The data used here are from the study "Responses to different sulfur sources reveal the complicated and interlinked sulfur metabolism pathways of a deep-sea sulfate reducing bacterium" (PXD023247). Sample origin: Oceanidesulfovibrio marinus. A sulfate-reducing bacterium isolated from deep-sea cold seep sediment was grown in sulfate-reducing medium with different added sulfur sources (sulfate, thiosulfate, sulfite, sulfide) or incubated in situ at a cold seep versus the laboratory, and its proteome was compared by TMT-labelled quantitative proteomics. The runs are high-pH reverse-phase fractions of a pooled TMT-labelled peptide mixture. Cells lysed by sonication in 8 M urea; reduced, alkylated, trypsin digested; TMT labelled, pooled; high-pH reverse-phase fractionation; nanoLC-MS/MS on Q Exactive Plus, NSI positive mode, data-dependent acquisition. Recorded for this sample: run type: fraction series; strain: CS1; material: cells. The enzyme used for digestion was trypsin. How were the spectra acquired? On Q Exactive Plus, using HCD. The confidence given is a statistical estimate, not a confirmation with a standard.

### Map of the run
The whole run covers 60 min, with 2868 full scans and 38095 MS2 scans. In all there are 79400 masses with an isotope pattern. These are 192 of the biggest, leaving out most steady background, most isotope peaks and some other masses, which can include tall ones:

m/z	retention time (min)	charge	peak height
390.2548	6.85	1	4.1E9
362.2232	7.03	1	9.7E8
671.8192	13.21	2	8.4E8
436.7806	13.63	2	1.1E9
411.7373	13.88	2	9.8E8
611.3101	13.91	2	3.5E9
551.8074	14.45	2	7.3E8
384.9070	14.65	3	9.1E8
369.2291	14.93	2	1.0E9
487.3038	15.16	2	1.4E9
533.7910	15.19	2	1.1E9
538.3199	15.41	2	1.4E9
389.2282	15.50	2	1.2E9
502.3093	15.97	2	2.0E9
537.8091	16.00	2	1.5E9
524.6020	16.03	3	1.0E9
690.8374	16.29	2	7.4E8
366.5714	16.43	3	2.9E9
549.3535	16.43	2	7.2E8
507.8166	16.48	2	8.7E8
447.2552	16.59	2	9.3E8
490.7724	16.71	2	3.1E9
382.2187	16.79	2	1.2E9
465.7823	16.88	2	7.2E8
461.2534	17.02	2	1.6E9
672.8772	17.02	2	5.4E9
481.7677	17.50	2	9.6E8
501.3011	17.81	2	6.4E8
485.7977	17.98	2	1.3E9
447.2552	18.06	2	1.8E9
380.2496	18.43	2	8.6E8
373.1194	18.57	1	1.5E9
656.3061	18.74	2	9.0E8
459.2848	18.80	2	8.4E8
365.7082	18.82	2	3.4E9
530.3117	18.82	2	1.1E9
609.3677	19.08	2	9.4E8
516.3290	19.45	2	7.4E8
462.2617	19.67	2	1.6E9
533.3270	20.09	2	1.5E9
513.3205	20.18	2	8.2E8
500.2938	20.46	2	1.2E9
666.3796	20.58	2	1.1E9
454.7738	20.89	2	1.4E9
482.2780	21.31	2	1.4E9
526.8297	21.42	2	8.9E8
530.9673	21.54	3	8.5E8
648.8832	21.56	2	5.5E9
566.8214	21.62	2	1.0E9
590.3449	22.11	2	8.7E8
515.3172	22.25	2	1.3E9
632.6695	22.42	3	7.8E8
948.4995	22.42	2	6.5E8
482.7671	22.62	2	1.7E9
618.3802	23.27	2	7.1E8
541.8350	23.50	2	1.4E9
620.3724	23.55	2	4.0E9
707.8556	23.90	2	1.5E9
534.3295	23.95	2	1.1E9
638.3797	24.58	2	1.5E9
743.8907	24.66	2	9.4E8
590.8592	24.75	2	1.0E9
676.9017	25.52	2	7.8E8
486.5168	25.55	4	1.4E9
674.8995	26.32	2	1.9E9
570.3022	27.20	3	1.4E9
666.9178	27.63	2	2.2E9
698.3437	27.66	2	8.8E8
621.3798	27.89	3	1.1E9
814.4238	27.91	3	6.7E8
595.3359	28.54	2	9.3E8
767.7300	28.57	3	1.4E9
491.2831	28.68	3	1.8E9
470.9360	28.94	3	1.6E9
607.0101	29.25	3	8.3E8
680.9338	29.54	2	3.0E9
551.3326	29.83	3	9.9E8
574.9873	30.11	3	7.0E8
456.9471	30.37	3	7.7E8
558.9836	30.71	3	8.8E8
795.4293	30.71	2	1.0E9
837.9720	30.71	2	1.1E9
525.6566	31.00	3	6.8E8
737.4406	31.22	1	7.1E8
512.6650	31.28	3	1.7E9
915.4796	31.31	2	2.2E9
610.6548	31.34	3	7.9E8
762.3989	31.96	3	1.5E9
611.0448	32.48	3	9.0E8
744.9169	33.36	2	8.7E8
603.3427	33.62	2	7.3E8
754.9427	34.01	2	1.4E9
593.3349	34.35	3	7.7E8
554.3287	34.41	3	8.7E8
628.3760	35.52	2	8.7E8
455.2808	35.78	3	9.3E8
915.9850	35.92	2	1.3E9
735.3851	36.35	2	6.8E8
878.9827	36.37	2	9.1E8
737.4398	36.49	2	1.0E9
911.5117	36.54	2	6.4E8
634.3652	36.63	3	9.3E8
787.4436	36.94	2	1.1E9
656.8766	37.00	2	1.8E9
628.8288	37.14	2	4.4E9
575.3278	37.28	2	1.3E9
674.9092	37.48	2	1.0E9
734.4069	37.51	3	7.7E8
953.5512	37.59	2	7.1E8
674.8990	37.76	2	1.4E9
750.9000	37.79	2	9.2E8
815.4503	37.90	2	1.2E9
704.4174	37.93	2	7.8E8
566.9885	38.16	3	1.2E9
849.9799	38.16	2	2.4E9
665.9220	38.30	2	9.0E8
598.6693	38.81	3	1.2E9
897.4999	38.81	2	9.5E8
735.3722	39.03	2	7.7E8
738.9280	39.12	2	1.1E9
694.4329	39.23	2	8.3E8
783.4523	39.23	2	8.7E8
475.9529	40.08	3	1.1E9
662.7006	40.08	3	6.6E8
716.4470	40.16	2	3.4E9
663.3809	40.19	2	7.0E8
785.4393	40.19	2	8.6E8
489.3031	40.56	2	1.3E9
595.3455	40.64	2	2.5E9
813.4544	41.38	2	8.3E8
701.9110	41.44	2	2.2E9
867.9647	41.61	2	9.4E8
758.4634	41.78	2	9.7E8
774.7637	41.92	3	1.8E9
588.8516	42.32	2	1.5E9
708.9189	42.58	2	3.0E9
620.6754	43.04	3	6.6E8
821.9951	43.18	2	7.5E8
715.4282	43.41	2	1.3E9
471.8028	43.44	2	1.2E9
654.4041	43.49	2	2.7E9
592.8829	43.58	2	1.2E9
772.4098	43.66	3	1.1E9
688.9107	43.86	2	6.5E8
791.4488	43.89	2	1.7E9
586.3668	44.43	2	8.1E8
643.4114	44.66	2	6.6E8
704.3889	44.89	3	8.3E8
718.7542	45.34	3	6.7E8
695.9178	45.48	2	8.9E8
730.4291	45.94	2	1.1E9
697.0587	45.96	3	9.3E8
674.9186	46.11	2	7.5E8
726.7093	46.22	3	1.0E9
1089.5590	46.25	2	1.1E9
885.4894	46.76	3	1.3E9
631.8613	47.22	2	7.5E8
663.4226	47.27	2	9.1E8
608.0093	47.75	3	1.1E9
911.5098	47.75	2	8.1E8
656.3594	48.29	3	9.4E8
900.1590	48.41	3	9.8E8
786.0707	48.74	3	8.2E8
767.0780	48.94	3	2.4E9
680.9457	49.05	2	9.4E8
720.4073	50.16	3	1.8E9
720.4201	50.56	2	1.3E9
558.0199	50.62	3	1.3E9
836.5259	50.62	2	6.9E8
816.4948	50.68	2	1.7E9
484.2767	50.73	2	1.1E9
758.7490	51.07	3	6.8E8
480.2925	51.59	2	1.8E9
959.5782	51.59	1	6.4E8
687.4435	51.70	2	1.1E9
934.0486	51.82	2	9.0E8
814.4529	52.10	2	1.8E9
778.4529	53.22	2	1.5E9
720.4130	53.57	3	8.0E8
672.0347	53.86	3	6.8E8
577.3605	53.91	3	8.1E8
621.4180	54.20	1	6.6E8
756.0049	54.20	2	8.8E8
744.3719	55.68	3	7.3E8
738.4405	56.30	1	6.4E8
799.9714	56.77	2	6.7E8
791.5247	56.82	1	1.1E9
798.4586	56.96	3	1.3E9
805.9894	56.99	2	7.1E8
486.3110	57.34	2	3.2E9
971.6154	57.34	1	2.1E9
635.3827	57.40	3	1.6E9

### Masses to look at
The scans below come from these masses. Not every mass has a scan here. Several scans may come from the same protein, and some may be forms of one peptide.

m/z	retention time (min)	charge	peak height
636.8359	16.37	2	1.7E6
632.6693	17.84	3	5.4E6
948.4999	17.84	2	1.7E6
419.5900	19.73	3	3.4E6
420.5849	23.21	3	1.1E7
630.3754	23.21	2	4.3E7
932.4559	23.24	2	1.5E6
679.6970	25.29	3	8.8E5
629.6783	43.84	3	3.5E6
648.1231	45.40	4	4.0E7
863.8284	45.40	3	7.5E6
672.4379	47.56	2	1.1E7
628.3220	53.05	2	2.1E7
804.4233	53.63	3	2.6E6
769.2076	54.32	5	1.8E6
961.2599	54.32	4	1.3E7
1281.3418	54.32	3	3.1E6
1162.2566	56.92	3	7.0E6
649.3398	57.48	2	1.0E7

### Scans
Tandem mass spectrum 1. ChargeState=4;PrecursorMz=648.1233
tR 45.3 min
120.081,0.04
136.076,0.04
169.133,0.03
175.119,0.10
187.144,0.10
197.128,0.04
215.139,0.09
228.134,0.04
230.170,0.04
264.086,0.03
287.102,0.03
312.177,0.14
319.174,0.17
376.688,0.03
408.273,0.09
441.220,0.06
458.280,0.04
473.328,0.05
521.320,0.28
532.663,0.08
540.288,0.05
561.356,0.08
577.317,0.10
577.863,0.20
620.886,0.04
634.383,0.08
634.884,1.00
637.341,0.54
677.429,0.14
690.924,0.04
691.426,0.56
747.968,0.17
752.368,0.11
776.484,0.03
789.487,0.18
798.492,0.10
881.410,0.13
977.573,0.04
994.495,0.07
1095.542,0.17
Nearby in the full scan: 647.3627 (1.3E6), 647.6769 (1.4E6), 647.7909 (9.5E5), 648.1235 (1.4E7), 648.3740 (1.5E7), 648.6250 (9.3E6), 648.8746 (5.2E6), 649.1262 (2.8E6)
Proposed sequence: (tmt)-IDK(tmt)PEINIITLEDPVEHR (very high, 99%)
From: General secretion pathway protein GspE (DQK91_01705, A0A6P1ZLK9)
Fragment matches: internal-PV-CO (169.13), y1 (175.12), internal-IT-CO (187.14), internal-PV (197.13), internal-IT (215.14), internal-IN (228.13), tag ion (230.17), y2 (312.18), y5 2+ (319.17), y6 2+ (376.69), b3 2+ (408.27), y3 (441.22), b2 (458.28), b5 2+ (521.32), y4 (540.29), b6 2+ (577.86), b7 2+ (634.88), y5 (637.34), b8 2+ (691.43), b9 2+ (747.97), y6 (752.37), b10-H2O 2+ (789.49), b10 2+ (798.49), y7 (881.41), y8 (994.50), y9 (1095.54)

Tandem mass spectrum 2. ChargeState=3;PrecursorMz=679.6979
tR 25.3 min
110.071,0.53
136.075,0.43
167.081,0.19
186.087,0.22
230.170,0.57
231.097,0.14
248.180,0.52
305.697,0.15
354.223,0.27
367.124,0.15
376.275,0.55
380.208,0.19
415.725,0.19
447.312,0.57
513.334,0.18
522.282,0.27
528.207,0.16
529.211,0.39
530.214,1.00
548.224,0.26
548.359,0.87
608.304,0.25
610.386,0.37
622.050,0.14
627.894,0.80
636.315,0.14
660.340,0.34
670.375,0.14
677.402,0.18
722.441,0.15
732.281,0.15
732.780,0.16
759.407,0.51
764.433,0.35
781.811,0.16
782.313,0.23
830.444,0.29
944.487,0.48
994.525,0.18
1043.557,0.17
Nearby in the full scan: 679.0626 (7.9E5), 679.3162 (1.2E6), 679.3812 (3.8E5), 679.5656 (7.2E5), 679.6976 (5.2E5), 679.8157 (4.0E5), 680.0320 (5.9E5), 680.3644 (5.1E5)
Proposed sequence: (tmt)-TEEAVANVTESETK(tmt)A (very high, 99%)
From: Small ribosomal subunit protein uS2 (rpsB, A0A6P1ZKW0)
Fragment matches: tag ion (230.17), y2 (447.31), y3 (548.36), b4 (660.34), y4 (677.40), b5 (759.41), y5 (764.43), b6 (830.44), b7 (944.49), y7 (994.53), b8 (1043.56)

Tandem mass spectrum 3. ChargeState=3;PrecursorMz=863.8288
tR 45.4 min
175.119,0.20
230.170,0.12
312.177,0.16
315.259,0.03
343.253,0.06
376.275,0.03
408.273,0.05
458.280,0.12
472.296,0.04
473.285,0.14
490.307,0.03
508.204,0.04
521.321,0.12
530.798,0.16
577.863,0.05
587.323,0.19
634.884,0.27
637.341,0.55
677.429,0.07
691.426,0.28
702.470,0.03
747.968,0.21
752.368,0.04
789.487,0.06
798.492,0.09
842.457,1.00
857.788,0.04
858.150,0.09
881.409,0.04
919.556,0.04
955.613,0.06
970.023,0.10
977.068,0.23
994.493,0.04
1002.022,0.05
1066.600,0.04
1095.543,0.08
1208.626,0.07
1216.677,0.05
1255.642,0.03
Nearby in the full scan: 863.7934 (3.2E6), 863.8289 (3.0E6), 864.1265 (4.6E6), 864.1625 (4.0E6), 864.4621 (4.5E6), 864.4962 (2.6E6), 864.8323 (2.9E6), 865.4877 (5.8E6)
Same neutral mass as scan 1, at another charge and at about the same time. The peaks in common include scan 1's b10 2+, y1, y2, y5, y6, y7, y8 and y9.
Proposed sequence: (tmt)-IDK(tmt)PEINIITLEDPVEHR (very high, 99%)
From: General secretion pathway protein GspE (DQK91_01705, A0A6P1ZLK9)
Fragment matches: y1 (175.12), tag ion (230.17), y2 (312.18), a1 (315.26), b1 (343.25), b3 2+ (408.27), b2 (458.28), b5 2+ (521.32), b6 2+ (577.86), b7 2+ (634.88), y5 (637.34), b8 2+ (691.43), b9 2+ (747.97), y6 (752.37), b10-H2O 2+ (789.49), b10 2+ (798.49), precursor-NH3 3+ (858.15), y7 (881.41), b12 2+ (919.56), b13 2+ (977.07), y8 (994.49), y16 2+ (1066.60), y9 (1095.54), y10 (1208.63)

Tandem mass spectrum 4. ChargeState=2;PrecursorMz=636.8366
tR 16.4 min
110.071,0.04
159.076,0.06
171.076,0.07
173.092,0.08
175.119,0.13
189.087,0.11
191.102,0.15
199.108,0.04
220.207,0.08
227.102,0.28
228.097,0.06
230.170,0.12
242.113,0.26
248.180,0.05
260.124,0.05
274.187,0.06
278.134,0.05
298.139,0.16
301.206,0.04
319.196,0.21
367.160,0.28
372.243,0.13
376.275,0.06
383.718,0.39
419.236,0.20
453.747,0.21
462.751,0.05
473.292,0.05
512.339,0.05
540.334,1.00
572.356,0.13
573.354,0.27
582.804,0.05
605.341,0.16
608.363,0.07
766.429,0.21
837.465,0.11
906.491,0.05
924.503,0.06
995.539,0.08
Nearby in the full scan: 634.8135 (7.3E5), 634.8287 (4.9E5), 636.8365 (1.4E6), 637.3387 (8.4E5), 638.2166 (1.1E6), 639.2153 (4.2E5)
Proposed sequence: (tmt)-AAPAPEASASTA (very high, 99%)
From: Small ribosomal subunit protein uS2 (rpsB, A0A6P1ZKW0)
Fragment matches: y2-H2O (173.09), y2 (191.10), tag ion (230.17), y3-H2O (260.12), y3 (278.13), internal-APE (298.14), b1 (301.21), b2 (372.24), a4 (512.34), b4 (540.33), b6 (766.43), b7 (837.47), b8-H2O (906.49), b8 (924.50), b9 (995.54)

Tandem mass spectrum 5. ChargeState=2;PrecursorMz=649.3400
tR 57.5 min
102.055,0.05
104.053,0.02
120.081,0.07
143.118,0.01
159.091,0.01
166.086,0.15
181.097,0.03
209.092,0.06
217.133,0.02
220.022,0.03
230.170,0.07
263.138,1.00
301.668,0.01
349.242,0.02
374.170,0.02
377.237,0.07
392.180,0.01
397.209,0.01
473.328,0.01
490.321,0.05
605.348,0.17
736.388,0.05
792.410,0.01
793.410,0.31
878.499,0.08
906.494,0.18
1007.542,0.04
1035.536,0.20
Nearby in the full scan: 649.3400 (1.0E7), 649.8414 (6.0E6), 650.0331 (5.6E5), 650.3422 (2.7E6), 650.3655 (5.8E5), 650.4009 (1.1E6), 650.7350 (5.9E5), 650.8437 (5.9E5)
Proposed sequence: (tmt)-FIDMGIEPF (very high, 99%)
From: General secretion pathway protein GspE (DQK91_01705, A0A6P1ZLK9)
Fragment matches: Imm-E (102.06), Imm-M (104.05), Imm-F (120.08), y1 (166.09), tag ion (230.17), y2 (263.14), a1 (349.24), y3-H2O (374.17), b1 (377.24), y3 (392.18), internal-GIEP (397.21), b2 (490.32), b3 (605.35), b4 (736.39), b5 (793.41), a6 (878.50), b6 (906.49), a7 (1007.54), b7 (1035.54)

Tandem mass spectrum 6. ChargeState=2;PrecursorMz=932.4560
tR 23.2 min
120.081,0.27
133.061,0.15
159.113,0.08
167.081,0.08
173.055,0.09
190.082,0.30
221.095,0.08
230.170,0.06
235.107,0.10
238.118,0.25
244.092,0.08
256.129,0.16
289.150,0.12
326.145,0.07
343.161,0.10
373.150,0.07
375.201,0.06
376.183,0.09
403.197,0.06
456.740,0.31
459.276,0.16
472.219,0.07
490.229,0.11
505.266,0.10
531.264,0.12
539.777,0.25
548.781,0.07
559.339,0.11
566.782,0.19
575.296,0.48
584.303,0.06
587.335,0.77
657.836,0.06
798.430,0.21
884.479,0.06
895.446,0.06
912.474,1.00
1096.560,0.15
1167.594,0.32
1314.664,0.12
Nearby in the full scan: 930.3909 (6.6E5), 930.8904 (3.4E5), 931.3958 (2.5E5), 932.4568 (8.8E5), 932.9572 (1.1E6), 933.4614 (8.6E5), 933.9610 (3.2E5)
Proposed sequence: (tmt)-TQQPNNPSAFSSSVGN (very high, 99%)
From: General secretion pathway protein GspE (DQK91_01705, A0A6P1ZLK9)
Fragment matches: Imm-F (120.08), y1 (133.06), y2-NH3 (173.06), y2 (190.08), tag ion (230.17), internal-FS (235.11), internal-PSA-H2O (238.12), internal-PSA (256.13), y3 (289.15), internal-PNN (326.15), y4 (376.18), internal-PSAF (403.20), b2 (459.28), internal-PSAFS (490.23), a3 (559.34), b3 (587.34), b5 (798.43), a6 (884.48), b6-NH3 (895.45), b6 (912.47), b8 (1096.56), b9 (1167.59), b10 (1314.66)

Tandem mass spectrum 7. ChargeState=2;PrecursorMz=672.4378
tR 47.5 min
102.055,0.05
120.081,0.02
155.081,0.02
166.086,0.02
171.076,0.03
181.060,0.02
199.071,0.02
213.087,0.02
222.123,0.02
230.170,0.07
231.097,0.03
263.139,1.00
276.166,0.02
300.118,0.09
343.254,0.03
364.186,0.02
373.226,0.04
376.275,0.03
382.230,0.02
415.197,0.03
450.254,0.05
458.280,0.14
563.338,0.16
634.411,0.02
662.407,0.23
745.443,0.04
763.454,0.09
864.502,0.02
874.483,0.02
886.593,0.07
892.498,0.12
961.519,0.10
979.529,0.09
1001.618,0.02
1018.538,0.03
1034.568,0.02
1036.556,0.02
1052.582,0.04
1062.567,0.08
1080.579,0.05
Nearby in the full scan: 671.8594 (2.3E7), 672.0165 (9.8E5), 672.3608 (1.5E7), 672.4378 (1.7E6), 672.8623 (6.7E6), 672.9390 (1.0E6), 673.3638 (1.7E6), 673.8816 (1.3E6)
Proposed sequence: (tmt)-LN(deam)AVLGGIK(tmt) (very low, 30%) / (tmt)-LDLLQRK(tmt) (very low, 10%) / none of these (low, 60%)
From: Small ribosomal subunit protein uS2 (rpsB, A0A6P1ZKW0), if the peptide is right
Fragment matches for the leading candidate: tag ion (230.17), b1 (343.25), y1 (376.28), b2 (458.28), y7 (886.59), y8 (1001.62)

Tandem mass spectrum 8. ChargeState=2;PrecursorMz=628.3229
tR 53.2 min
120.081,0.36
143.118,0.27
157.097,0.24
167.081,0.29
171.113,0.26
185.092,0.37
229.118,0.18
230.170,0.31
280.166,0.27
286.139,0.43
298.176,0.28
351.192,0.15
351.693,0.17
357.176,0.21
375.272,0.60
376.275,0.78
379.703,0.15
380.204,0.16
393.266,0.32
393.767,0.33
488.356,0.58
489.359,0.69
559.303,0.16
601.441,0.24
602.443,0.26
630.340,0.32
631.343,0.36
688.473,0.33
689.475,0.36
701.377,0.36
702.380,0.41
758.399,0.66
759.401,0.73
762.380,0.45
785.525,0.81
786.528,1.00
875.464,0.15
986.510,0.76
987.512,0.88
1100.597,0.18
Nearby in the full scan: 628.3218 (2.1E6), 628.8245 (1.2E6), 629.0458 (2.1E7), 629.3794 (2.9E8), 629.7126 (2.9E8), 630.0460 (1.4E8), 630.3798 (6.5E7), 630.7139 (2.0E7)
Proposed sequence: (tmt)-WMGGTLTNF (very low, 35%) / none of these (moderate, 65%)
From: Small ribosomal subunit protein uS2 (rpsB, A0A6P1ZKW0), if the peptide is right
Fragment matches: Imm-F (120.08), tag ion (230.17), b5 (762.38), b6 (875.46)

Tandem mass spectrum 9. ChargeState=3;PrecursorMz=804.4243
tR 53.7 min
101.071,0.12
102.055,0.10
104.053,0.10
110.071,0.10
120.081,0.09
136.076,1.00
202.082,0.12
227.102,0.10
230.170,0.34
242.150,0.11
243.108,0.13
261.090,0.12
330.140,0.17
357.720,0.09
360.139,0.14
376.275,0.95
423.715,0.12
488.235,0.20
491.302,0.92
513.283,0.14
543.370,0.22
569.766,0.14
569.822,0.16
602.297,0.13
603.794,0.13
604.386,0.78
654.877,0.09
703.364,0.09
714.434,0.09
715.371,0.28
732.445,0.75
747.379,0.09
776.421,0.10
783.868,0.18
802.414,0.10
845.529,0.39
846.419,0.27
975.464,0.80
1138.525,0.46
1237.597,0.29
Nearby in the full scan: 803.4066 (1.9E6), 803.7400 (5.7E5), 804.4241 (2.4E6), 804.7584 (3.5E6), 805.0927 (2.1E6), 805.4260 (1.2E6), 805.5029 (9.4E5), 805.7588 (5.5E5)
Proposed sequence: (tmt)-ENELMEYVSNQLQIDK(tmt) (very high, 99%)
From: General secretion pathway protein GspE (DQK91_01705, A0A6P1ZLK9)
Fragment matches: Imm-Q (101.07), Imm-E (102.06), Imm-M (104.05), Imm-Y (136.08), internal-SN (202.08), tag ion (230.17), internal-QL (242.15), internal-NQ (243.11), internal-ME (261.09), internal-SNQ (330.14), y4-H2O 2+ (357.72), y1 (376.28), y2 (491.30), b3 (602.30), y3 (604.39), y4-H2O (714.43), y4 (732.45), y5 (845.53), b5 (846.42), b6 (975.46), b7 (1138.53), b8 (1237.60)

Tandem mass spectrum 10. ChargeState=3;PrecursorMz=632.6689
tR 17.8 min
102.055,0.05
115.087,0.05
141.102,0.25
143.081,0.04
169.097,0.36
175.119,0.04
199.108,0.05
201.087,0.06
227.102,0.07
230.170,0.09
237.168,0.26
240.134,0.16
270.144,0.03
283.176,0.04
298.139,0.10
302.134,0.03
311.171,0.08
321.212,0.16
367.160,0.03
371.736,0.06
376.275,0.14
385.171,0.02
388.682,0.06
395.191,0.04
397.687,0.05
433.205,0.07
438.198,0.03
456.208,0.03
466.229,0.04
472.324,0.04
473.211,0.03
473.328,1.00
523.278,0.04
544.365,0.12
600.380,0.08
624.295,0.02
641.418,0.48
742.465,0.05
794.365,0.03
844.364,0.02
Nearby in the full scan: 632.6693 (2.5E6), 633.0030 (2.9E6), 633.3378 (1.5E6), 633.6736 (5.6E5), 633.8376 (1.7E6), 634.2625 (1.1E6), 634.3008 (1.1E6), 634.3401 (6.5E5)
Proposed sequence: AAPAPEASASTAETPAPK(tmt) (high, 90%)
From: Small ribosomal subunit protein uS2 (rpsB, A0A6P1ZKW0)
Fragment matches: Imm-E (102.06), a2 (115.09), internal-AP-CO (141.10), b2 (143.08), internal-AP (169.10), internal-TP (199.11), internal-EA (201.09), internal-PE (227.10), tag ion (230.17), y2 2+ (237.17), b3 (240.13), internal-TPA (270.14), a4 (283.18), internal-APE (298.14), internal-TAE (302.13), b4 (311.17), y4 2+ (321.21), y5 2+ (371.74), y1 (376.28), internal-PEAS (385.17), internal-PAPE (395.19), internal-PEASA (456.21), internal-PAPEA (466.23), y2 (473.33), y3 (544.37), y4 (641.42), y5 (742.47)

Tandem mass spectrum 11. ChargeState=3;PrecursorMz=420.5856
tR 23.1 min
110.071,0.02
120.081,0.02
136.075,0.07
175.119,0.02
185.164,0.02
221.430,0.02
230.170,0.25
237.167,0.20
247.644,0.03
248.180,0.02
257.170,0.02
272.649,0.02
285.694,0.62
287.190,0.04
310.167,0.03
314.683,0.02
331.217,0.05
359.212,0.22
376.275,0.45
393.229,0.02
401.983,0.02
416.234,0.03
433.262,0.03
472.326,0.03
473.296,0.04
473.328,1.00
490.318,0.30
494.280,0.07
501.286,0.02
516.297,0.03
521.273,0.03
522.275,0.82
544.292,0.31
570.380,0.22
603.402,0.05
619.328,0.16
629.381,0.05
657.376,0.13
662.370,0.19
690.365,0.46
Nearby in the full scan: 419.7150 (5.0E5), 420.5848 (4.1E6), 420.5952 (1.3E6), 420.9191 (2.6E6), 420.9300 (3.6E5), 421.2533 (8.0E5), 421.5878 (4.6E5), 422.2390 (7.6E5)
Proposed sequence: (tmt)-EYPAPPK(tmt) (very high, 99%)
From: General secretion pathway protein GspE (DQK91_01705, A0A6P1ZLK9)
Fragment matches: Imm-Y (136.08), tag ion (230.17), y2 2+ (237.17), y3 2+ (285.69), a1 (331.22), b1 (359.21), y1 (376.28), y2 (473.33), a2 (494.28), b2 (522.28), y3 (570.38), b3 (619.33), a4 (662.37), b4 (690.37)

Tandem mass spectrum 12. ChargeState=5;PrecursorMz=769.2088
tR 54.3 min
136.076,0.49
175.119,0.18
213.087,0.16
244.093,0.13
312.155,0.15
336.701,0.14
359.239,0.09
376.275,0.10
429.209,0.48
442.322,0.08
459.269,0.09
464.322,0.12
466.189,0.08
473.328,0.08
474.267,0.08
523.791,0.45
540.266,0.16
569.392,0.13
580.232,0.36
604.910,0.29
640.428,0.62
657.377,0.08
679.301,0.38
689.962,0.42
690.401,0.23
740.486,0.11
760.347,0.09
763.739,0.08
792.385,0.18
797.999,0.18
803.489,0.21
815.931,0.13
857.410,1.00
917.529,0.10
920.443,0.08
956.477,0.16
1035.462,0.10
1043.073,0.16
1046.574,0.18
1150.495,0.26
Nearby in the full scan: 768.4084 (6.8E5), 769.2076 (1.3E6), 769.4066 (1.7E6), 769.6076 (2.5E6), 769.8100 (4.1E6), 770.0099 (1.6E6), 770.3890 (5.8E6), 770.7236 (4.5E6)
Proposed sequence: (tmt)-K(tmt)LNIPIAAVTDTNC(cam)DPDVIDYVVPGNDDAIR (high, 90%)
From: Small ribosomal subunit protein uS2 (rpsB, A0A6P1ZKW0)
Fragment matches: Imm-Y (136.08), y1 (175.12), internal-DP (213.09), internal-PDV (312.16), y3 (359.24), y8 2+ (429.21), b4 2+ (464.32), y4 (474.27), internal-PDVID (540.27), b6 2+ (569.39), b7 2+ (604.91), b8 2+ (640.43), b9 2+ (689.96), b10 2+ (740.49), b11 2+ (798.00), y8 (857.41), y9 (956.48), b15 2+ (1043.07)

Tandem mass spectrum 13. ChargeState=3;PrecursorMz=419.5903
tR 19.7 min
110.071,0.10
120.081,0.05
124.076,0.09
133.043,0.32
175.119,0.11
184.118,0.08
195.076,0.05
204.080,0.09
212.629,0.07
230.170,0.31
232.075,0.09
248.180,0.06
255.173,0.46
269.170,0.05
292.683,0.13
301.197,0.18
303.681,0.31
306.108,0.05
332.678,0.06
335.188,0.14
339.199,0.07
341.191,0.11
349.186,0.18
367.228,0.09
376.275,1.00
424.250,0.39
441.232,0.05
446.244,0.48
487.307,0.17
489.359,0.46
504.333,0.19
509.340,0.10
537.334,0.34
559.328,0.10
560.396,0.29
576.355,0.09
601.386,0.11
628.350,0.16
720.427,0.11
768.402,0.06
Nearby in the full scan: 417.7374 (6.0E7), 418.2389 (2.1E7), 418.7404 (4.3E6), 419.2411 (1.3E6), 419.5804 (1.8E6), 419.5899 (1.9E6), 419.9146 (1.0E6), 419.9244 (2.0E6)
Proposed sequence: (tmt)-HGIC(cam)AIK(tmt) (very high, 99%)
From: General secretion pathway protein GspE (DQK91_01705, A0A6P1ZLK9)
Fragment matches: Imm-H (110.07), Imm-C(cam) (133.04), b1 2+ (184.12), internal-C(cam)A-CO (204.08), b2 2+ (212.63), tag ion (230.17), internal-C(cam)A (232.08), b3 2+ (269.17), b4 2+ (349.19), b1 (367.23), y1 (376.28), b2 (424.25), y2 (489.36), a3 (509.34), b3 (537.33), y3 (560.40), y4 (720.43), b5 (768.40)

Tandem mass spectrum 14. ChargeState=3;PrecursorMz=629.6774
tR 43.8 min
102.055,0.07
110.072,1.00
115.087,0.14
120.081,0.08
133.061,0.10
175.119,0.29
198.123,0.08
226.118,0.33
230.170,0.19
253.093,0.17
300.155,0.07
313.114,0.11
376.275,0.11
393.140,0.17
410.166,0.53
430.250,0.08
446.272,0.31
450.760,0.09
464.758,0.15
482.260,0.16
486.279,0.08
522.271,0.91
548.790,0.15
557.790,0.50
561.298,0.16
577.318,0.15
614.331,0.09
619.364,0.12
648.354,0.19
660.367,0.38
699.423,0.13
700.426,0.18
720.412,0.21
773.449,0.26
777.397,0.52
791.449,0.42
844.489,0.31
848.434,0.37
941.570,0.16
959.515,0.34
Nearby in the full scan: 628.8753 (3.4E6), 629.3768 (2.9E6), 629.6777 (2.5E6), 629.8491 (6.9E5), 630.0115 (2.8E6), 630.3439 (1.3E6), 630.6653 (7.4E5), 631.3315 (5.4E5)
Proposed sequence: (tmt)-LFQ(deam)TAHDAIVDTVAR (high, 95%)
From: Small ribosomal subunit protein uS2 (rpsB, A0A6P1ZKW0)
Fragment matches: Imm-H (110.07), Imm-F (120.08), y1 (175.12), tag ion (230.17), internal-HD (253.09), internal-DAI (300.16), y4 (446.27), b6 2+ (464.76), b7 2+ (522.27), y10 2+ (548.79), b8 2+ (557.79), y5 (561.30), b9 2+ (614.33), b3 (619.36), y6 (660.37), b4 (720.41), y7 (773.45), b5 (791.45), y8 (844.49), b14-NH3 2+ (848.43), y9 (959.52)

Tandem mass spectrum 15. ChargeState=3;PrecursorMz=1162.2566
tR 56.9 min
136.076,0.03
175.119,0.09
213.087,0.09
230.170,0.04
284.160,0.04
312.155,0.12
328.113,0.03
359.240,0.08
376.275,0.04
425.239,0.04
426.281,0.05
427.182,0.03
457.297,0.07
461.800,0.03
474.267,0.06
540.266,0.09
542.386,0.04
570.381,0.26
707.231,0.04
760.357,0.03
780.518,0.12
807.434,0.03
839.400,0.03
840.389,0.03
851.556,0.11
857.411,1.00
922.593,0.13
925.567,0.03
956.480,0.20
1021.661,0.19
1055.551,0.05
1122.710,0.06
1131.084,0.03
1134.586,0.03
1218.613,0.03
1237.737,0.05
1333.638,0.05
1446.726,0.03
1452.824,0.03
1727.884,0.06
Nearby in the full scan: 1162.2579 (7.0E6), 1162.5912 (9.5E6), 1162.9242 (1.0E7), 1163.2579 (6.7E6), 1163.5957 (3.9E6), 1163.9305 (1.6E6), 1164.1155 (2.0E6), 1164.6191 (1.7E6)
Against scan 12, the neutral mass is about 357.26 Da lighter. Shared peaks include that scan's y1, y3, y4, y8 and y9.
Proposed sequence: (tmt)-LNIPIAAVTDTNC(cam)DPDVIDYVVPGNDDAIR (very high, 99%)
From: Small ribosomal subunit protein uS2 (rpsB, A0A6P1ZKW0)
Fragment matches: Imm-Y (136.08), y1 (175.12), internal-DP (213.09), tag ion (230.17), internal-PDV (312.16), internal-DPD (328.11), y3 (359.24), internal-PDVI (425.24), internal-DPDV (427.18), b2 (457.30), y4 (474.27), internal-PDVID (540.27), a3 (542.39), b3 (570.38), y7 (760.36), b5 (780.52), y8-H2O (839.40), y8-NH3 (840.39), b6 (851.56), y8 (857.41), b7 (922.59), y9 (956.48), b8 (1021.66), y10 (1055.55), b9 (1122.71), y11 (1218.61), b10 (1237.74), y12 (1333.64), y13 (1446.73), b12 (1452.82), b14 (1727.88)

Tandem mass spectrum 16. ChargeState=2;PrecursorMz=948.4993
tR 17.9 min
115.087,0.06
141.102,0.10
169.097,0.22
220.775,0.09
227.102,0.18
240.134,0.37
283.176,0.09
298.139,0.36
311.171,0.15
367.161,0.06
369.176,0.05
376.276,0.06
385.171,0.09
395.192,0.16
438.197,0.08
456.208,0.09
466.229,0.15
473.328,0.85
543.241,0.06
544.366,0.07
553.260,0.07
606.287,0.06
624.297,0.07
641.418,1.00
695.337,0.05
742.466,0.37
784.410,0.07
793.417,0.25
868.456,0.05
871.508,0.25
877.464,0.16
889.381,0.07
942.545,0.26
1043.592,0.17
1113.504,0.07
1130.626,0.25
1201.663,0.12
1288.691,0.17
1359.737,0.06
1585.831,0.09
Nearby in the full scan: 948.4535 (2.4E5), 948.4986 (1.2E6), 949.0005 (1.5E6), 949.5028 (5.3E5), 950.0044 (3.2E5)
Same neutral mass as scan 10, at another charge and at about the same time. Recurring here: scan 10's b3, b4, y1, y2, y3, y4 and y5.
Proposed sequence: AAPAPEASASTAETPAPK(tmt) (very high, 99%)
From: Small ribosomal subunit protein uS2 (rpsB, A0A6P1ZKW0)
Fragment matches: a2 (115.09), internal-AP-CO (141.10), internal-AP (169.10), internal-PE (227.10), b3 (240.13), a4 (283.18), internal-APE (298.14), b4 (311.17), internal-APEA (369.18), y1 (376.28), internal-PEAS (385.17), internal-PAPE (395.19), internal-PEASA (456.21), internal-PAPEA (466.23), y2 (473.33), internal-PEASAS (543.24), y3 (544.37), internal-PAPEAS (553.26), y4 (641.42), b8 (695.34), y5 (742.47), y14-H2O 2+ (784.41), y14 2+ (793.42), y16-H2O 2+ (868.46), y6 (871.51), y16 2+ (877.46), y7 (942.55), y8 (1043.59), y9 (1130.63), y10 (1201.66), y11 (1288.69), y12 (1359.74), y14 (1585.83)

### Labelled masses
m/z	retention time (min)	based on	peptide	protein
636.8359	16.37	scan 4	(tmt)-AAPAPEASASTA	rpsB
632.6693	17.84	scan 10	AAPAPEASASTAETPAPK(tmt)	rpsB
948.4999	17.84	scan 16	AAPAPEASASTAETPAPK(tmt)	rpsB
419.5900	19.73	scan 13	(tmt)-HGIC(cam)AIK(tmt)	General secretion pathway protein GspE (A0A6P1ZLK9)
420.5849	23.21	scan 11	(tmt)-EYPAPPK(tmt)	General secretion pathway protein GspE (A0A6P1ZLK9)
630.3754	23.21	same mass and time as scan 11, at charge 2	(tmt)-EYPAPPK(tmt)	General secretion pathway protein GspE (A0A6P1ZLK9)
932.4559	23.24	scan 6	(tmt)-TQQPNNPSAFSSSVGN	General secretion pathway protein GspE (A0A6P1ZLK9)
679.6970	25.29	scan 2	(tmt)-TEEAVANVTESETK(tmt)A	rpsB
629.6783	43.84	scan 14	(tmt)-LFQ(deam)TAHDAIVDTVAR	rpsB
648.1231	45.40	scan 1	(tmt)-IDK(tmt)PEINIITLEDPVEHR	General secretion pathway protein GspE (A0A6P1ZLK9)
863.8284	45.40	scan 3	(tmt)-IDK(tmt)PEINIITLEDPVEHR	General secretion pathway protein GspE (A0A6P1ZLK9)
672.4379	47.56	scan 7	(tmt)-LN(deam)AVLGGIK(tmt) (only a guess)	rpsB, if the peptide is right
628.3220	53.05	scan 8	(tmt)-WMGGTLTNF (only a guess)	rpsB, if the peptide is right
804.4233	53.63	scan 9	(tmt)-ENELMEYVSNQLQIDK(tmt)	General secretion pathway protein GspE (A0A6P1ZLK9)
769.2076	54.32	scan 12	(tmt)-K(tmt)LNIPIAAVTDTNC(cam)DPDVIDYVVPGNDDAIR	rpsB
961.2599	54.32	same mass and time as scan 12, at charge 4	(tmt)-K(tmt)LNIPIAAVTDTNC(cam)DPDVIDYVVPGNDDAIR	rpsB
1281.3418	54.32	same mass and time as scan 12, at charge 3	(tmt)-K(tmt)LNIPIAAVTDTNC(cam)DPDVIDYVVPGNDDAIR	rpsB
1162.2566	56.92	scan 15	(tmt)-LNIPIAAVTDTNC(cam)DPDVIDYVVPGNDDAIR	rpsB
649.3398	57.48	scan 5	(tmt)-FIDMGIEPF	General secretion pathway protein GspE (A0A6P1ZLK9)

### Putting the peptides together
- Scans 1, 3, 5, 6, 9, 11 and 13: 6 peptides of General secretion pathway protein GspE (DQK91_01705, A0A6P1ZLK9). These scans cover residues 2-17, 44-59, 83-89, 216-222, 334-351 and 423-431 of its 555 residues.
- Scans 2, 4, 10, 12, 14, 15 and 16: 6 peptides of Small ribosomal subunit protein uS2 (rpsB, A0A6P1ZKW0). These scans cover residues 49-63, 178-208 and 249-281 of its 313 residues. Scans 7 and 8 may belong here too.